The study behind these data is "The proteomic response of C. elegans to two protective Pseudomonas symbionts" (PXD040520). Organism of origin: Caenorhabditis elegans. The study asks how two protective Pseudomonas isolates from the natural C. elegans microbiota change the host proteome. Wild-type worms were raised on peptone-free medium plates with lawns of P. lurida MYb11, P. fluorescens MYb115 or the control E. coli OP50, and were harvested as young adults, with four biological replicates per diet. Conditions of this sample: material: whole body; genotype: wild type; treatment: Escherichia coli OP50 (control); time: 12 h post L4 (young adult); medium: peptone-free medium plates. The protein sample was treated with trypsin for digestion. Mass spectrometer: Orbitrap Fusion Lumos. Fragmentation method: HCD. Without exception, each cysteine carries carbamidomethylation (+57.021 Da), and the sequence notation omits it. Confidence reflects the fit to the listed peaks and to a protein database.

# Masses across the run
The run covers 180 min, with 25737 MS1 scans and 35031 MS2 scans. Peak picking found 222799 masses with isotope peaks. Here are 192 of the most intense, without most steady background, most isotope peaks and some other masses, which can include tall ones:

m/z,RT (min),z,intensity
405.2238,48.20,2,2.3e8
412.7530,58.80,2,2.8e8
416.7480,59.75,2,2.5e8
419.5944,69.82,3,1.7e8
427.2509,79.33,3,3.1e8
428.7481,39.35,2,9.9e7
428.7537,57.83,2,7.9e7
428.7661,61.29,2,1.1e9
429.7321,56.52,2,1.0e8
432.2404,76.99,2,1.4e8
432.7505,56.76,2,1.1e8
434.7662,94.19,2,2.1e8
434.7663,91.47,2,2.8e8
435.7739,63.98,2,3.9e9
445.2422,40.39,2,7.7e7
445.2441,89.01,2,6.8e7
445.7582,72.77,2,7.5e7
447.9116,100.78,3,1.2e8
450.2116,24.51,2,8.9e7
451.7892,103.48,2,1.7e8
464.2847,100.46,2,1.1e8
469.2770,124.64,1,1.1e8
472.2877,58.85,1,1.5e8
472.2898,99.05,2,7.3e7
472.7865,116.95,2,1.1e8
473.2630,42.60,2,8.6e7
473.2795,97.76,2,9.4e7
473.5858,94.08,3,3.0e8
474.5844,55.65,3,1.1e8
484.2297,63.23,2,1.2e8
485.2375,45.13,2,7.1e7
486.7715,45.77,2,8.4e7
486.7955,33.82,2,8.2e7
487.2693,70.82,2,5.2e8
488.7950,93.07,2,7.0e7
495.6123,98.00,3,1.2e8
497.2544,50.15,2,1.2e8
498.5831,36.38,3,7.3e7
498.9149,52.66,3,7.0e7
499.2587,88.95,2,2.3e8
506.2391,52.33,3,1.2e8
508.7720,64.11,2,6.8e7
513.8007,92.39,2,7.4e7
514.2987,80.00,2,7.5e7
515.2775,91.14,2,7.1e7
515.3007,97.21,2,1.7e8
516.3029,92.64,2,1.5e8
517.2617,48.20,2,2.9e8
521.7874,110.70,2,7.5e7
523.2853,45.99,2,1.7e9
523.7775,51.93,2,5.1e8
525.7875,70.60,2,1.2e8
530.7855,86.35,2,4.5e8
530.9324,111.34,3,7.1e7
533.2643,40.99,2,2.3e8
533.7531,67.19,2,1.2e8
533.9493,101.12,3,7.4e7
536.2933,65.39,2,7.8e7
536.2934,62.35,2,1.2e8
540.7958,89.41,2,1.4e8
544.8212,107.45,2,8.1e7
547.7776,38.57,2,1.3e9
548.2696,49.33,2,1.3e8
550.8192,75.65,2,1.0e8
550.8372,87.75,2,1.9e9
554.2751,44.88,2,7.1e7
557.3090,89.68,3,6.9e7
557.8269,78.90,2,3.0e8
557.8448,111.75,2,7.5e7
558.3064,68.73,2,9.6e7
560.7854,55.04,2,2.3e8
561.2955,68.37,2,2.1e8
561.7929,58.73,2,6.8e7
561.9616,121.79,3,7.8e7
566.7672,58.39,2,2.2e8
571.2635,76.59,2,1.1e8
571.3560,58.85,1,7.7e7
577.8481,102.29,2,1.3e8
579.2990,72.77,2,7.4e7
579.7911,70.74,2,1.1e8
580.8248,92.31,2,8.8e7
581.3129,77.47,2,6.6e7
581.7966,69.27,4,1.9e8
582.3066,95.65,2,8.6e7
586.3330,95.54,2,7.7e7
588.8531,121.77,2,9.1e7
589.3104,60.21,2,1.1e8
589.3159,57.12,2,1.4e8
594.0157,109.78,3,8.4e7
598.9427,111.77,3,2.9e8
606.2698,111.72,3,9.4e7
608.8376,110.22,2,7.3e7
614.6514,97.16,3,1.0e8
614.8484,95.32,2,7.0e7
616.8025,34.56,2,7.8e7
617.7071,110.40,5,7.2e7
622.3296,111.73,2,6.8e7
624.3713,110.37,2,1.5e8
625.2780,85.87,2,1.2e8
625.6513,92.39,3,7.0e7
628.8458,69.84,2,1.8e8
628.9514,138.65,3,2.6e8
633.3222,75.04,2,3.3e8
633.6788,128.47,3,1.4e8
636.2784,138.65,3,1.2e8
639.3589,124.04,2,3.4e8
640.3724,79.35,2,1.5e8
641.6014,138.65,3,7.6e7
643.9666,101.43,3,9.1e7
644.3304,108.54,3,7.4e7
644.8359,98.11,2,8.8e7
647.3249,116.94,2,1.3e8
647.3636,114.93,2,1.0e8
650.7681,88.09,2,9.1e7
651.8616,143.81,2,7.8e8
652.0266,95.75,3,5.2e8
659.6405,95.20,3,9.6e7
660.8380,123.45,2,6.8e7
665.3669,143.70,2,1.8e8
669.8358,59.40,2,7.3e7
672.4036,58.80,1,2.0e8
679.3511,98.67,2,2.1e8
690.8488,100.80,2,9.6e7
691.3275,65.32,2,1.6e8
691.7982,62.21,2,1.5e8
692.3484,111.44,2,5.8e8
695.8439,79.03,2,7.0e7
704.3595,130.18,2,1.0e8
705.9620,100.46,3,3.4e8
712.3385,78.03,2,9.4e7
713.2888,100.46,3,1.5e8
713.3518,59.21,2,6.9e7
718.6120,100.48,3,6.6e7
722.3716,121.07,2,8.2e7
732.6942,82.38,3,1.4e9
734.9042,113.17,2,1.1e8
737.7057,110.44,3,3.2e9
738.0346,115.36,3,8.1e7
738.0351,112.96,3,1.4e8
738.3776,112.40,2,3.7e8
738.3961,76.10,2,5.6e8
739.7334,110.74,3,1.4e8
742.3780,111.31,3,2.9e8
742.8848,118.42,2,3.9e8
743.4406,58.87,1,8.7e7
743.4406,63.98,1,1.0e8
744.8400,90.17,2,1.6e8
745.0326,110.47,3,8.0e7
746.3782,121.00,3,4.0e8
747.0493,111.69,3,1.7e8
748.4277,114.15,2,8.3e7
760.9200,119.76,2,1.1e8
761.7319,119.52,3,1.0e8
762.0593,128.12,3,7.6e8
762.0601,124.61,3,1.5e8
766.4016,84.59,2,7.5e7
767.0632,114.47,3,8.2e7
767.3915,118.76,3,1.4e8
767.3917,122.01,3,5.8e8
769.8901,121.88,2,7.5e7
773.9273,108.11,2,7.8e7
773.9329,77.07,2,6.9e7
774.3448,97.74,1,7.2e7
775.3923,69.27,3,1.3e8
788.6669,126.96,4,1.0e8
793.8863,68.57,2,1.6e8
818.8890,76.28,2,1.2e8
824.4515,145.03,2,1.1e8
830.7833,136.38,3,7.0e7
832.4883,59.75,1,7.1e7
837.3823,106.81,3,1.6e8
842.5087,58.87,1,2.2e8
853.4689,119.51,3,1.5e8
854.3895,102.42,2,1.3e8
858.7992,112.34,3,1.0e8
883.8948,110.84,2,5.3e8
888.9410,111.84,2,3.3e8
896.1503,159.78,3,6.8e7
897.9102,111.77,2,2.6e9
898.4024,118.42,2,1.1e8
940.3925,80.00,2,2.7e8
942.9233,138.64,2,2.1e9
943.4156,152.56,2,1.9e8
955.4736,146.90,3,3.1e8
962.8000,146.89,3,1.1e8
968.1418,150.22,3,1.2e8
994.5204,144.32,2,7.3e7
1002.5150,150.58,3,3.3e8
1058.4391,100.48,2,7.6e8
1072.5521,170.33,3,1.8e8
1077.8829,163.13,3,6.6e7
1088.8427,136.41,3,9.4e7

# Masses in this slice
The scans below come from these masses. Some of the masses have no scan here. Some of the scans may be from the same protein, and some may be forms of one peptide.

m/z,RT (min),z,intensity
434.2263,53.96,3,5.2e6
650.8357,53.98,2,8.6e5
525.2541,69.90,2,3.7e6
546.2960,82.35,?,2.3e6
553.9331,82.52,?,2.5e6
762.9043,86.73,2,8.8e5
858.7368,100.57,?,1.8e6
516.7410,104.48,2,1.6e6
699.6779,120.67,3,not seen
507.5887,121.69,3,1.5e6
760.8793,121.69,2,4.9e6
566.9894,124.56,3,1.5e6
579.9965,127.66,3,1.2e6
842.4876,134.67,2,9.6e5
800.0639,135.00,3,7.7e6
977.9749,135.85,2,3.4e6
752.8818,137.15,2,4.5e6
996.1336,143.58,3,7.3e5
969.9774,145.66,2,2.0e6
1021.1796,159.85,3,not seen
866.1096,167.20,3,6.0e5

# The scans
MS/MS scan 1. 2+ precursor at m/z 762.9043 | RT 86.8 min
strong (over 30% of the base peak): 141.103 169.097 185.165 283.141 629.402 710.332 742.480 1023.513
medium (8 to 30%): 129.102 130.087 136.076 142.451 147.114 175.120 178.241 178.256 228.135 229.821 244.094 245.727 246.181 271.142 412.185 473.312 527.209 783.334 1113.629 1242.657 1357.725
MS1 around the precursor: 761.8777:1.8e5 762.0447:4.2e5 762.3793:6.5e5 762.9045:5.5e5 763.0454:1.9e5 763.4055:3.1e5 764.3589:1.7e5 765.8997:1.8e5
Identified fragments:
147.114 → y1 +K
246.181 → y2 +V
473.312 → y4 +NI
629.402 → y6 +GV
742.480 → y7 +I
1113.629 → y10 +DQQ
1242.657 → y11 +E
169.097 → b2 +(+26)-AA
283.141 → b3 +N
412.185 → b4 +E
527.209 → b5 +D
783.334 → b7 +QQ
129.102 → y1-H2O
130.087 → y1-NH3
141.103 → a2
228.135 → int NI
244.094 → int NE
271.142 → int GVN
Interpretation: (+26)-AANEDQQIGVNIVK
Probability: 0.90
From: Chaperonin homolog Hsp-60, mitochondrial (hsp-60, P50140)

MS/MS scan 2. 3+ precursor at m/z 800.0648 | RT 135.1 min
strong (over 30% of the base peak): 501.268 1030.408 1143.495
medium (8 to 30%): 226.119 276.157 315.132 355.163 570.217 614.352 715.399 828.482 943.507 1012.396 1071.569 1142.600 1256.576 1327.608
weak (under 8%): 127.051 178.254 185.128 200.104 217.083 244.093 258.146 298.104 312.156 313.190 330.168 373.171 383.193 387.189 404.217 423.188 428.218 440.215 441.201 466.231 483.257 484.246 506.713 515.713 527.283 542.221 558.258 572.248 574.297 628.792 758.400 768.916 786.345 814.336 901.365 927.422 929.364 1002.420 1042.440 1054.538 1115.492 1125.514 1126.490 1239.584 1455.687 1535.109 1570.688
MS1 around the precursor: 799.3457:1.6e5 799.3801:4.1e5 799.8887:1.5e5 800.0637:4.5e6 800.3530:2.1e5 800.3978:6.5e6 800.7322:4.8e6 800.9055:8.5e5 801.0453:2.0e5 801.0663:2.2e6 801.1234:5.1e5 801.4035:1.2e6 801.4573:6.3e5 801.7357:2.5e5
Identified fragments:
276.157 → y2 +EK
404.217 → y3 +Q
501.268 → y4 +P
614.352 → y5 +L
715.399 → y6 +T
828.482 → y7 +L
943.507 → y8 +D
1071.569 → y9 +Q
1142.600 → y10 +A
217.083 → b2 +TD
570.217 → b5 +SEH
814.336 → b7 +PF
901.365 → b8 +S
1030.408 → b9 +E
515.713 → b9++
1143.495 → b10 +I
572.248 → b10++
1256.576 → b11 +L
628.792 → b11++
1327.608 → b12 +A
1455.687 → b13 +Q
1570.688 → b14 +D
258.146 → y2-H2O
387.189 → y3-NH3
483.257 → y4-H2O
484.246 → y4-NH3
1054.538 → y9-NH3
527.283 → y9-H2O++
1012.396 → b9-H2O
506.713 → b9-H2O++
542.221 → a5
786.345 → a7
1002.420 → a9
185.128 → int LA
200.104 → int AQ
226.119 → int PQ
244.093 → int QD
312.156 → int SEI-H2O
315.132 → int AQD
330.168 → int SEI
355.163 → int PQE
Interpretation: TDSEHPFSEILAQDLTLPQEK
Probability: 0.99
From: Reticulon-like protein (ret-1, Q23188)

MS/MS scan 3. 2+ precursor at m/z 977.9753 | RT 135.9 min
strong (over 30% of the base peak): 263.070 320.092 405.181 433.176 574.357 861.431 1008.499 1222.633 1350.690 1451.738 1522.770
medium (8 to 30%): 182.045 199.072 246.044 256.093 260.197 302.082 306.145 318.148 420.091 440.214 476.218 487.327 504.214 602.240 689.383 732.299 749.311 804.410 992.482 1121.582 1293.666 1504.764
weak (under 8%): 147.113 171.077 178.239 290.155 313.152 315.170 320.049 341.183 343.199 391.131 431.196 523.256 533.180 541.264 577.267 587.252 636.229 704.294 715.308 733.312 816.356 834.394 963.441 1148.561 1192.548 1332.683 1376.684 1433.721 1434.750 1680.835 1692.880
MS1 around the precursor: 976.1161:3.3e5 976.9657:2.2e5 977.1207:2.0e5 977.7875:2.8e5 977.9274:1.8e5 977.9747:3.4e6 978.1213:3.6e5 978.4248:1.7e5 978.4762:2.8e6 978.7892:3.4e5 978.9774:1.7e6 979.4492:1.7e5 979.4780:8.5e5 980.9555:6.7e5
Identified fragments:
147.113 → y1 +K
260.197 → y2 +I
487.327 → y4 +NL
574.357 → y5 +S
689.383 → y6 +D
804.410 → y7 +D
861.431 → y8 +G
1008.499 → y9 +F
1121.582 → y10 +I
1222.633 → y11 +T
1293.666 → y12 +A
1350.690 → y13 +G
1451.738 → y14 +T
1522.770 → y15 +A
1692.880 → y17 +GI
263.070 → b2 +DM(ox)
320.092 → b3 +G
433.176 → b4 +I
504.214 → b5 +A
733.312 → b8 +TGA
1332.683 → y13-H2O
1433.721 → y14-H2O
1504.764 → y15-H2O
199.072 → b2-CH4SO
256.093 → b3-CH4SO
302.082 → b3-H2O
440.214 → b5-CH4SO
541.264 → b6-CH4SO
587.252 → b6-H2O
715.308 → b8-H2O
816.356 → b9-H2O
405.181 → a4
476.218 → a5
318.148 → int M(ox)GI
343.199 → int GIAT
Interpretation: DM(ox)GIATGATIFGDDSNLIK
Probability: 0.99
From: Chaperonin homolog Hsp-60, mitochondrial (hsp-60, P50140)

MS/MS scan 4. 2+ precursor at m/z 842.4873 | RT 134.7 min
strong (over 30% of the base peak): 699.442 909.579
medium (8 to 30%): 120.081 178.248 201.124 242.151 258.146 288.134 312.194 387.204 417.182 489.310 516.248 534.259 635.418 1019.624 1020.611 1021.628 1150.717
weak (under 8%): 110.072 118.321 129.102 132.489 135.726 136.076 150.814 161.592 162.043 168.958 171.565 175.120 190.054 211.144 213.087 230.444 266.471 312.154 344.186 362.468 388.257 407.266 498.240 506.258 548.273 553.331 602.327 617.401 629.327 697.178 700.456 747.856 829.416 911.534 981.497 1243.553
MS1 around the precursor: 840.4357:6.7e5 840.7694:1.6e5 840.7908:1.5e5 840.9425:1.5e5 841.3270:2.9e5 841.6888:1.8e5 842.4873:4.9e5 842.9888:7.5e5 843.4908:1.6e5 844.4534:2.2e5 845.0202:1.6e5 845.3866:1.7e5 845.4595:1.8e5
Identified fragments:
388.257 → y3 +IQK
489.310 → y4 +T
699.442 → y6 +PL
909.579 → y8 +PL
1150.717 → y10 +LQ
534.259 → b5
258.146 → y2-NH3
1019.624 → y9-H2O
1020.611 → y9-NH3
387.204 → b4-H2O
516.248 → b5-H2O
629.327 → b6-H2O
129.102 → a2
211.144 → int PL
242.151 → int LQ
312.194 → int PLT
344.186 → int TEL
635.418 → int PLPLTI
120.081 → immonium F
Interpretation: VGFTELQPLPLTIQK
Probability: 0.90
From: Small ribosomal subunit protein uS10m (mrps-10, Q9XWV5)

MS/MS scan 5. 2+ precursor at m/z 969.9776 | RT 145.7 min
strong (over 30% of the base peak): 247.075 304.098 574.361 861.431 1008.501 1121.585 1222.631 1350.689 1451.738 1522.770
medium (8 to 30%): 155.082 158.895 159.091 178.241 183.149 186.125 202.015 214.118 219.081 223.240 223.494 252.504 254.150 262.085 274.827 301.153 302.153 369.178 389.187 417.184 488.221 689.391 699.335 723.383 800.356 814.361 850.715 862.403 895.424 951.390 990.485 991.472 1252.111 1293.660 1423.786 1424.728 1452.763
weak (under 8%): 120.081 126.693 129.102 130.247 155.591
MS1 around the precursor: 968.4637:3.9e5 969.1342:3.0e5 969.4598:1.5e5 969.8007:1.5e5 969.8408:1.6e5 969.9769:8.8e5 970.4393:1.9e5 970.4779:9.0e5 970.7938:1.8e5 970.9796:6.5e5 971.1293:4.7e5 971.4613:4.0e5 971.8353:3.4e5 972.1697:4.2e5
Relative to scan 3, the neutral mass is about 16.00 Da lighter. The peaks in common include that scan's y8, y9, y10, y11, y12, y13, y14 and y15. Moved by the same mass: that scan's b2 to 247.075, b3 to 304.098, b4 to 417.184, b5 to 488.221.
Identified fragments:
574.361 → y5
689.391 → y6 +D
861.431 → y8 +GD
1008.501 → y9 +F
1121.585 → y10 +I
1222.631 → y11 +T
1293.660 → y12 +A
1350.689 → y13 +G
1451.738 → y14 +T
1522.770 → y15 +A
247.075 → b2 +DM
304.098 → b3 +G
417.184 → b4 +I
488.221 → b5 +A
129.102 → y1-H2O
990.485 → y9-H2O
991.472 → y9-NH3
800.356 → b9-H2O
219.081 → a2
389.187 → a4
301.153 → int ATGA
302.153 → int MGI
120.081 → immonium F
Interpretation: DMGIATGATIFGDDSNLIK
Probability: 0.99
From: Chaperonin homolog Hsp-60, mitochondrial (hsp-60, P50140)

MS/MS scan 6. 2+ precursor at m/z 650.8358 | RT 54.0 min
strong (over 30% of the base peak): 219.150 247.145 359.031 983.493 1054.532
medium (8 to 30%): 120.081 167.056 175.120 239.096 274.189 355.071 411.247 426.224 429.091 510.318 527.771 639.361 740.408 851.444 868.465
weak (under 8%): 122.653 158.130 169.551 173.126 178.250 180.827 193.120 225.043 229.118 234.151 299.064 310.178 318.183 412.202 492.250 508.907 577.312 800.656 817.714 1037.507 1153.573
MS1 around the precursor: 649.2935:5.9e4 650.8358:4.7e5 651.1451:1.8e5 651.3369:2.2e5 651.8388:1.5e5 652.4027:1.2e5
Identified fragments:
175.120 → y1 +R
274.189 → y2 +V
411.247 → y3 +H
510.318 → y4 +V
639.361 → y5 +E
740.408 → y6 +T
868.465 → y7 +Q
983.493 → y8 +D
492.250 → y8++
1054.532 → y9 +A
527.771 → y9++
247.145 → b2 +FV
318.183 → b3 +A
851.444 → y7-NH3
426.224 → y7-NH3++
1037.507 → y9-NH3
219.150 → a2
229.118 → int EV
120.081 → immonium F
Interpretation: FVADQTEVHVR
Probability: 0.99
From: Probable dolichyl-diphosphooligosaccharide--protein glycosyltransferase subunit 3 (ZK686.3, P34669)

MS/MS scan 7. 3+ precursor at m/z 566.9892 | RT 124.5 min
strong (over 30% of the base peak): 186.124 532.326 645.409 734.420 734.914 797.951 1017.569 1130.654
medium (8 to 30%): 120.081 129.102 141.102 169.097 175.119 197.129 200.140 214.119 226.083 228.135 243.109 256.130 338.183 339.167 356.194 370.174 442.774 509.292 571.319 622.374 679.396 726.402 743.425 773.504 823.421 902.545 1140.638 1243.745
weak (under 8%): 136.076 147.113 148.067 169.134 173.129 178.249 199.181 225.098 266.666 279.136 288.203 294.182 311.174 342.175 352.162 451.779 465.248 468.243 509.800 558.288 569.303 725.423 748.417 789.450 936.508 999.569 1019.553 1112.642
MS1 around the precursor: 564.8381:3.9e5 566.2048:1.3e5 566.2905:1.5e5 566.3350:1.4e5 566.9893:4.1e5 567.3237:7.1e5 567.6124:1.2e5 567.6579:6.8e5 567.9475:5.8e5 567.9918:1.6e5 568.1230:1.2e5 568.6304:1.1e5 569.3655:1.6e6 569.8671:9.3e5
Identified fragments:
175.119 → y1 +R
288.203 → y2 +L
532.326 → y4 +PF
266.666 → y4++
645.409 → y5 +L
773.504 → y6 +K
902.545 → y7 +E
451.779 → y7++
1017.569 → y8 +D
509.292 → y8++
1130.654 → y9 +I
1243.745 → y10 +I
622.374 → y10++
679.396 → y11++ +N
743.425 → y12++ +Q
214.119 → b2 +NV
342.175 → b3 +Q
569.303 → b5 +NI
442.774 → y7-H2O++
999.569 → y8-H2O
1112.642 → y9-H2O
734.420 → y12-H2O++
734.914 → y12-NH3++
186.124 → a2
200.140 → int VQ-CO
228.135 → int VQ
243.109 → int QN
356.194 → int QNI
120.081 → immonium F
Interpretation: NVQNIIDEKLPFLR
Probability: 0.99
From: Reticulon-like protein (ret-1, Q23188)

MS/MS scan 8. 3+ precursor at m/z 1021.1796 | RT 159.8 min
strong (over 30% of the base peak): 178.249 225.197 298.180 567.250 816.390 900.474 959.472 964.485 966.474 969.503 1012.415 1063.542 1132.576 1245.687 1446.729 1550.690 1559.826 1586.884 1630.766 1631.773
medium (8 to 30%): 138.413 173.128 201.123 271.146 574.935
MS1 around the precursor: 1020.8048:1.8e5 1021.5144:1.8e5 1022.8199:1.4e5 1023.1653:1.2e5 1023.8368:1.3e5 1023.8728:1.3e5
Identified fragments:
567.250 → y5
964.485 → y9
1063.542 → y10 +V
201.123 → b2 +VT
969.503 → b9
1245.687 → y12-H2O
173.128 → a2
Interpretation: VTTPEEIAQVATISAN(deam)GDTVVGNLISDAM(ox)K
Probability: 0.60
From: Chaperonin homolog Hsp-60, mitochondrial (hsp-60, P50140), if the peptide is right

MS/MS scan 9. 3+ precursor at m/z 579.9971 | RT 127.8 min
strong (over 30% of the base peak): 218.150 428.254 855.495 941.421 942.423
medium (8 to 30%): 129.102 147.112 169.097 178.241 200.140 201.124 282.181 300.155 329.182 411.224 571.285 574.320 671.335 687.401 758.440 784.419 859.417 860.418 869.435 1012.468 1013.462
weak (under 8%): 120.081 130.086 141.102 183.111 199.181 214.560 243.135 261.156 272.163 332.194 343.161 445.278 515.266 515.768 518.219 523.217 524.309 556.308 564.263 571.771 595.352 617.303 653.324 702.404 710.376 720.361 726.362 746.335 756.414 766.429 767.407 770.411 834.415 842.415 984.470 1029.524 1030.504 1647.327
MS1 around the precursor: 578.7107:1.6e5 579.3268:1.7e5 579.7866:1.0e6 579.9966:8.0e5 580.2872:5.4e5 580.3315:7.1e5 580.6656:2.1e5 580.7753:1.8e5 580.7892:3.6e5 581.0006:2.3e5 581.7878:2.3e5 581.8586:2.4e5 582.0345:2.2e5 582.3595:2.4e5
Identified fragments:
147.112 → y1 +K
261.156 → y2 +N
332.194 → y3 +A
445.278 → y4 +L
574.320 → y5 +E
687.401 → y6 +L
758.440 → y7 +A
855.495 → y8 +P
201.124 → b2 +IS
329.182 → b3 +Q
428.254 → b4 +V
556.308 → b5 +Q
671.335 → b6 +D
784.419 → b7 +I
129.102 → y1-H2O
130.086 → y1-NH3
183.111 → b2-H2O
411.224 → b4-NH3
653.324 → b6-H2O
282.181 → int PAL
343.161 → int VQD
524.309 → int PALEL
Interpretation: ISQVQDIVPALELANK
Probability: 0.99
From: Chaperonin homolog Hsp-60, mitochondrial (hsp-60, P50140)

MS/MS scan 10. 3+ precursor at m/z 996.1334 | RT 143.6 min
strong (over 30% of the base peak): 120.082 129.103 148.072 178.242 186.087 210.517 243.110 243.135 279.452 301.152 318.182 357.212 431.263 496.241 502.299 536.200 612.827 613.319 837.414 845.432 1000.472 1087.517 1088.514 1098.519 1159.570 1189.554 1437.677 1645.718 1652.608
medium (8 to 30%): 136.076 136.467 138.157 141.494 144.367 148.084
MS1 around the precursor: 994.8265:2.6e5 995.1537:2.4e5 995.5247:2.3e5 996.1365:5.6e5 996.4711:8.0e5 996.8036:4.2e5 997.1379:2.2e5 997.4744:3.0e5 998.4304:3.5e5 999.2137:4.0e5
Identified fragments:
318.182 → y3 +NGK
431.263 → y4 +L
502.299 → y5 +A
837.414 → y8 +GYD
1000.472 → y9 +Y
1087.517 → y10 +S
186.087 → b2 +NA
243.110 → b3 +G
129.103 → y1-H2O
301.152 → y3-NH3
243.135 → y5-NH3++
613.319 → int PSSIID
136.076 → immonium Y
1088.514 → y10 isotope
Interpretation: NAGLEPSSIIDEVTGNSNTSYGYDALNGK
Probability: 0.90
From: Chaperonin homolog Hsp-60, mitochondrial (hsp-60, P50140)

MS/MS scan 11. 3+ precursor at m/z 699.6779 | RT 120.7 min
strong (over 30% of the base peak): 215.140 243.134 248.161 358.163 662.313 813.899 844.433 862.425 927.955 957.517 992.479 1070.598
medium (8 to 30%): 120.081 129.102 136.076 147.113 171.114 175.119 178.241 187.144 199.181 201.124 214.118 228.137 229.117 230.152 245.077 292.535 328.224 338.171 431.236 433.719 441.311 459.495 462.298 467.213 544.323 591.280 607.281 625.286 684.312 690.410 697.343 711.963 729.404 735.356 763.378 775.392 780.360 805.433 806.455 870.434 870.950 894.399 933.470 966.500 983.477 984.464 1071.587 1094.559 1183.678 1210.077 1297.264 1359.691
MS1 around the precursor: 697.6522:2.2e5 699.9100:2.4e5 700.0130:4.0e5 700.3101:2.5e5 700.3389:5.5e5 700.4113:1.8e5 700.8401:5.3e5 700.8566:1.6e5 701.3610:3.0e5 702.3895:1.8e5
Identified fragments:
147.113 → y1 +K
248.161 → y2 +T
462.298 → y4 +TI
690.410 → y6 +EV
805.433 → y7 +D
763.378 → y14++
813.899 → y15++ +T
870.434 → y16++ +I
927.955 → y17++ +D
992.479 → y18++ +E
243.134 → b2 +IE
358.163 → b3 +D
894.399 → b8
129.102 → y1-H2O
230.152 → y2-H2O
662.313 → y12-NH3++
983.477 → y18-H2O++
215.140 → a2
171.114 → int LG
201.124 → int VT
245.077 → int ED
Interpretation: IEDITANDLGEVDEVTITK with a sodium ion in place of a proton (+21.982 Da) (unlocalised)
Probability: 0.90
From: Chaperonin homolog Hsp-60, mitochondrial (hsp-60, P50140)

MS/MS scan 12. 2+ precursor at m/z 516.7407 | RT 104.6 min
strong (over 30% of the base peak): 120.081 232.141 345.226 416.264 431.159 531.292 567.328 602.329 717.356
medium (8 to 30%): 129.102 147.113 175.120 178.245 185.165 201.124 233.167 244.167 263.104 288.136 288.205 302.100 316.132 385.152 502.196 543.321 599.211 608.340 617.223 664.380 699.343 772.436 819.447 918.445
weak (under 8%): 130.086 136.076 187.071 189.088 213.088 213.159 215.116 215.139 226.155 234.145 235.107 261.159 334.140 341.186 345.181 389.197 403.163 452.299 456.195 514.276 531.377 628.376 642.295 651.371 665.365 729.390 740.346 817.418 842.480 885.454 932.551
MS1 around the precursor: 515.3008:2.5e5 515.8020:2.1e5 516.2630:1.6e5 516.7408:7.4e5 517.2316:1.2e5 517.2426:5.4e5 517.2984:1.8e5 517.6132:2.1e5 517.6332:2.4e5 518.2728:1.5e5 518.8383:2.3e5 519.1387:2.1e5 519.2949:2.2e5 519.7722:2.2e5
Identified fragments:
175.120 → y1 +R
232.141 → y2 +G
345.226 → y3 +I
416.264 → y4 +A
531.292 → y5 +D
602.329 → y6 +A
717.356 → y7 +D
316.132 → b3 +(pyro)-QGF
431.159 → b4 +D
502.196 → b5 +A
617.223 → b6 +D
215.116 → y2-NH3
699.343 → y7-H2O
599.211 → b6-H2O
288.136 → a3
403.163 → a4
187.071 → int DA
235.107 → int FD-CO
263.104 → int FD
302.100 → int DAD
334.140 → int FDA
120.081 → immonium F
Interpretation: (pyro)-QGFDADAIGR
Probability: 0.99
From: Probable dolichyl-diphosphooligosaccharide--protein glycosyltransferase subunit 3 (ZK686.3, P34669)

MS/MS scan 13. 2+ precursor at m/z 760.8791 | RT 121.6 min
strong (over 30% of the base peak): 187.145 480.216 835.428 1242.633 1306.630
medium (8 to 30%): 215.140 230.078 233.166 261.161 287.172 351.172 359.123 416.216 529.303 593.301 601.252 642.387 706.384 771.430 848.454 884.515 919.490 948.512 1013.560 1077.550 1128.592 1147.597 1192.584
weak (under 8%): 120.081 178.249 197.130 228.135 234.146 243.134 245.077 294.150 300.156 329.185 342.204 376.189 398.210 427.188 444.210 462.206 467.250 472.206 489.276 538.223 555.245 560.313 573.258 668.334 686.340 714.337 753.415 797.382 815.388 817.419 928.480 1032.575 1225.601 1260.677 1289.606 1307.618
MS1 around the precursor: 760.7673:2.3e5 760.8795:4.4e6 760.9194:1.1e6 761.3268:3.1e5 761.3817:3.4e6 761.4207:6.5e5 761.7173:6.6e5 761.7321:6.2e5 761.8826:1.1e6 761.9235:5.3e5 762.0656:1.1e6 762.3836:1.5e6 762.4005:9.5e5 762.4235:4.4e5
Identified fragments:
294.150 → y2 +M(ox)K
351.172 → y3 +G
480.216 → y4 +E
593.301 → y5 +I
706.384 → y6 +L
835.428 → y7 +E
948.512 → y8 +L
1077.550 → y9 +E
1192.584 → y10 +D
1306.630 → y11 +N
215.140 → b2 +TL
329.185 → b3 +N
444.210 → b4 +D
573.258 → b5 +E
686.340 → b6 +L
815.388 → b7 +E
287.172 → y3-CH4SO
462.206 → y4-H2O
529.303 → y5-CH4SO
642.387 → y6-CH4SO
771.430 → y7-CH4SO
817.419 → y7-H2O
884.515 → y8-CH4SO
1013.560 → y9-CH4SO
1128.592 → y10-CH4SO
1242.633 → y11-CH4SO
1289.606 → y11-NH3
197.130 → b2-H2O
427.188 → b4-NH3
555.245 → b5-H2O
668.334 → b6-H2O
797.382 → b7-H2O
187.145 → a2
416.216 → a4
228.135 → int LN
230.078 → int ND
243.134 → int EL
245.077 → int DE
300.156 → int IEG
359.123 → int NDE
472.206 → int LNDE
Interpretation: TLNDELELIEGM(ox)K
Probability: 0.99
From: Chaperonin homolog Hsp-60, mitochondrial (hsp-60, P50140)

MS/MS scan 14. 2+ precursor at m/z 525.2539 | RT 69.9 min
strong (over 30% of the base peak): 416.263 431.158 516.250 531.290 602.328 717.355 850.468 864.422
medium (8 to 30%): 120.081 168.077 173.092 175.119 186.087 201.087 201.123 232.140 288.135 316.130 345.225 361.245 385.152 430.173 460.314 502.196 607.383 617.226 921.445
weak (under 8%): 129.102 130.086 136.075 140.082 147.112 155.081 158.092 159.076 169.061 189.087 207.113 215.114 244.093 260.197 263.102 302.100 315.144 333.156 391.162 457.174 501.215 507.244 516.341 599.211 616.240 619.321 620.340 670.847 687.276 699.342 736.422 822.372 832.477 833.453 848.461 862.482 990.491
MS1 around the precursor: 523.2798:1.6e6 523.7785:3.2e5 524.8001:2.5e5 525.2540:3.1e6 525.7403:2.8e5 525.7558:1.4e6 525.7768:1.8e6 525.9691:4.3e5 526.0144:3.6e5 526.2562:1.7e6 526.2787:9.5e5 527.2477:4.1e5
Against scan 12, this peptide measures about 17.03 Da heavier. The peaks in common include that scan's y1, y2, y3, y4, y5, y6 and y7. Moved by the same mass: scan 12's b3 to 333.156.
Identified fragments:
175.119 → y1 +R
232.140 → y2 +G
345.225 → y3 +I
416.263 → y4 +A
531.290 → y5 +D
602.328 → y6 +A
717.355 → y7 +D
864.422 → y8 +F
921.445 → y9 +G
186.087 → b2 +QG
333.156 → b3 +F
215.114 → y2-NH3
699.342 → y7-H2O
168.077 → b2-H2O
169.061 → b2-NH3
315.144 → b3-H2O
316.130 → b3-NH3
430.173 → b4-H2O
431.158 → b4-NH3
501.215 → b5-H2O
502.196 → b5-NH3
616.240 → b6-H2O
617.226 → b6-NH3
687.276 → b7-H2O
158.092 → a2
516.250 → prec-H2O++
263.102 → int FD
302.100 → int DAD
391.162 → int GFDA
120.081 → immonium F
Interpretation: QGFDADAIGR
Probability: 0.99
From: Probable dolichyl-diphosphooligosaccharide--protein glycosyltransferase subunit 3 (ZK686.3, P34669)

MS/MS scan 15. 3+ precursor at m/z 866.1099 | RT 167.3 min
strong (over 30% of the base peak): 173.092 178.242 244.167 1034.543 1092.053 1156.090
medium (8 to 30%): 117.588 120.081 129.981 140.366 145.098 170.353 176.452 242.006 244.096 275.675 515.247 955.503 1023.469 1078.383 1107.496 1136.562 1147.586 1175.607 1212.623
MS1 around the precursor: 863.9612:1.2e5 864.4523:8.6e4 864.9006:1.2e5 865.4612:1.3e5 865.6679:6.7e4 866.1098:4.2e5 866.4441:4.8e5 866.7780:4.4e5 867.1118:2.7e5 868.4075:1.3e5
Identified fragments: no ion series assigned
Interpretation: unknown

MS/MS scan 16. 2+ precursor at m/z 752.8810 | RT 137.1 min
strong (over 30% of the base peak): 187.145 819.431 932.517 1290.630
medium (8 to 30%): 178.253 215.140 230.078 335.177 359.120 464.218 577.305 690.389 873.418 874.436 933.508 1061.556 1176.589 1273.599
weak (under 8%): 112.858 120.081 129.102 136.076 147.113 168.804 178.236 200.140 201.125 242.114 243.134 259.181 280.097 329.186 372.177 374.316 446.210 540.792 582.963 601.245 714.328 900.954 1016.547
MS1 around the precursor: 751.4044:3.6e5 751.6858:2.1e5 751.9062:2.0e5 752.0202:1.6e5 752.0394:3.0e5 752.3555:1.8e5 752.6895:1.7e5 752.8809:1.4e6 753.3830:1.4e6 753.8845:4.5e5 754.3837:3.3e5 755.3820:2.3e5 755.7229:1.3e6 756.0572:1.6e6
Relative to scan 13, this peptide measures about 16.00 Da lighter. Shared peaks include scan 13's b2 and b3. Moved by the same mass: that scan's y3 to 335.177, y4 to 464.218, y5 to 577.305, y6 to 690.389, y7 to 819.431.
Identified fragments:
147.113 → y1 +K
335.177 → y3 +GM
464.218 → y4 +E
577.305 → y5 +I
690.389 → y6 +L
819.431 → y7 +E
932.517 → y8 +L
1061.556 → y9 +E
1176.589 → y10 +D
1290.630 → y11 +N
215.140 → b2 +TL
329.186 → b3 +N
129.102 → y1-H2O
446.210 → y4-H2O
1273.599 → y11-NH3
187.145 → a2
230.078 → int ND
243.134 → int EL
359.120 → int NDE
372.177 → int ELE
Interpretation: TLNDELELIEGMK
Probability: 0.99
From: Chaperonin homolog Hsp-60, mitochondrial (hsp-60, P50140)

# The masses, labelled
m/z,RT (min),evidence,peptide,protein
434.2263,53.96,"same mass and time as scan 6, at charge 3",FVADQTEVHVR,ZK686.3
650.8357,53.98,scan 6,FVADQTEVHVR,ZK686.3
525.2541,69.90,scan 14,QGFDADAIGR,ZK686.3
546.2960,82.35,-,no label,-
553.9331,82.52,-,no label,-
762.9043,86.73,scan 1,(+26)-AANEDQQIGVNIVK,hsp-60
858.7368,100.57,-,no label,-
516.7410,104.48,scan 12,(pyro)-QGFDADAIGR,ZK686.3
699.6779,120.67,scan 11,"IEDITANDLGEVDEVTITK and a sodium ion in place of a proton (+21.982 Da), position not fixed by the fragments",hsp-60
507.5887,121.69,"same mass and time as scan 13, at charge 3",TLNDELELIEGM(ox)K,hsp-60
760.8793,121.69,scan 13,TLNDELELIEGM(ox)K,hsp-60
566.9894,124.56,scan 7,NVQNIIDEKLPFLR,ret-1
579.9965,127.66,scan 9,ISQVQDIVPALELANK,hsp-60
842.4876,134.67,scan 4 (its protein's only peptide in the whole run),VGFTELQPLPLTIQK,mrps-10 (rests on one peptide)
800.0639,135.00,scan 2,TDSEHPFSEILAQDLTLPQEK,ret-1
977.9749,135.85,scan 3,DM(ox)GIATGATIFGDDSNLIK,hsp-60
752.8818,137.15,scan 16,TLNDELELIEGMK,hsp-60
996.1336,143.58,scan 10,NAGLEPSSIIDEVTGNSNTSYGYDALNGK,hsp-60
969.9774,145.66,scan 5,DMGIATGATIFGDDSNLIK,hsp-60
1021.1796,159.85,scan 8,VTTPEEIAQVATISAN(deam)GDTVVGNLISDAM(ox)K (uncertain),"hsp-60, if the peptide is right"
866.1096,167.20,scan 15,no label,-

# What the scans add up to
- Scans 1, 3, 5, 9, 10, 11, 13 and 16: 6 peptides of Chaperonin homolog Hsp-60, mitochondrial (hsp-60, P50140). These scans cover residues 197-209, 242-257, 306-343, 447-460 and 473-501 of its 568 residues. Scan 8 may belong here too.
- Scans 2 and 7: 2 peptides of Reticulon-like protein (ret-1, Q23188). These scans cover residues 89-109 and 197-210 of its 222 residues.
- Scans 6, 12 and 14: 2 peptides of Probable dolichyl-diphosphooligosaccharide--protein glycosyltransferase subunit 3 (ZK686.3, P34669). These scans cover residues 148-168 of its 340 residues.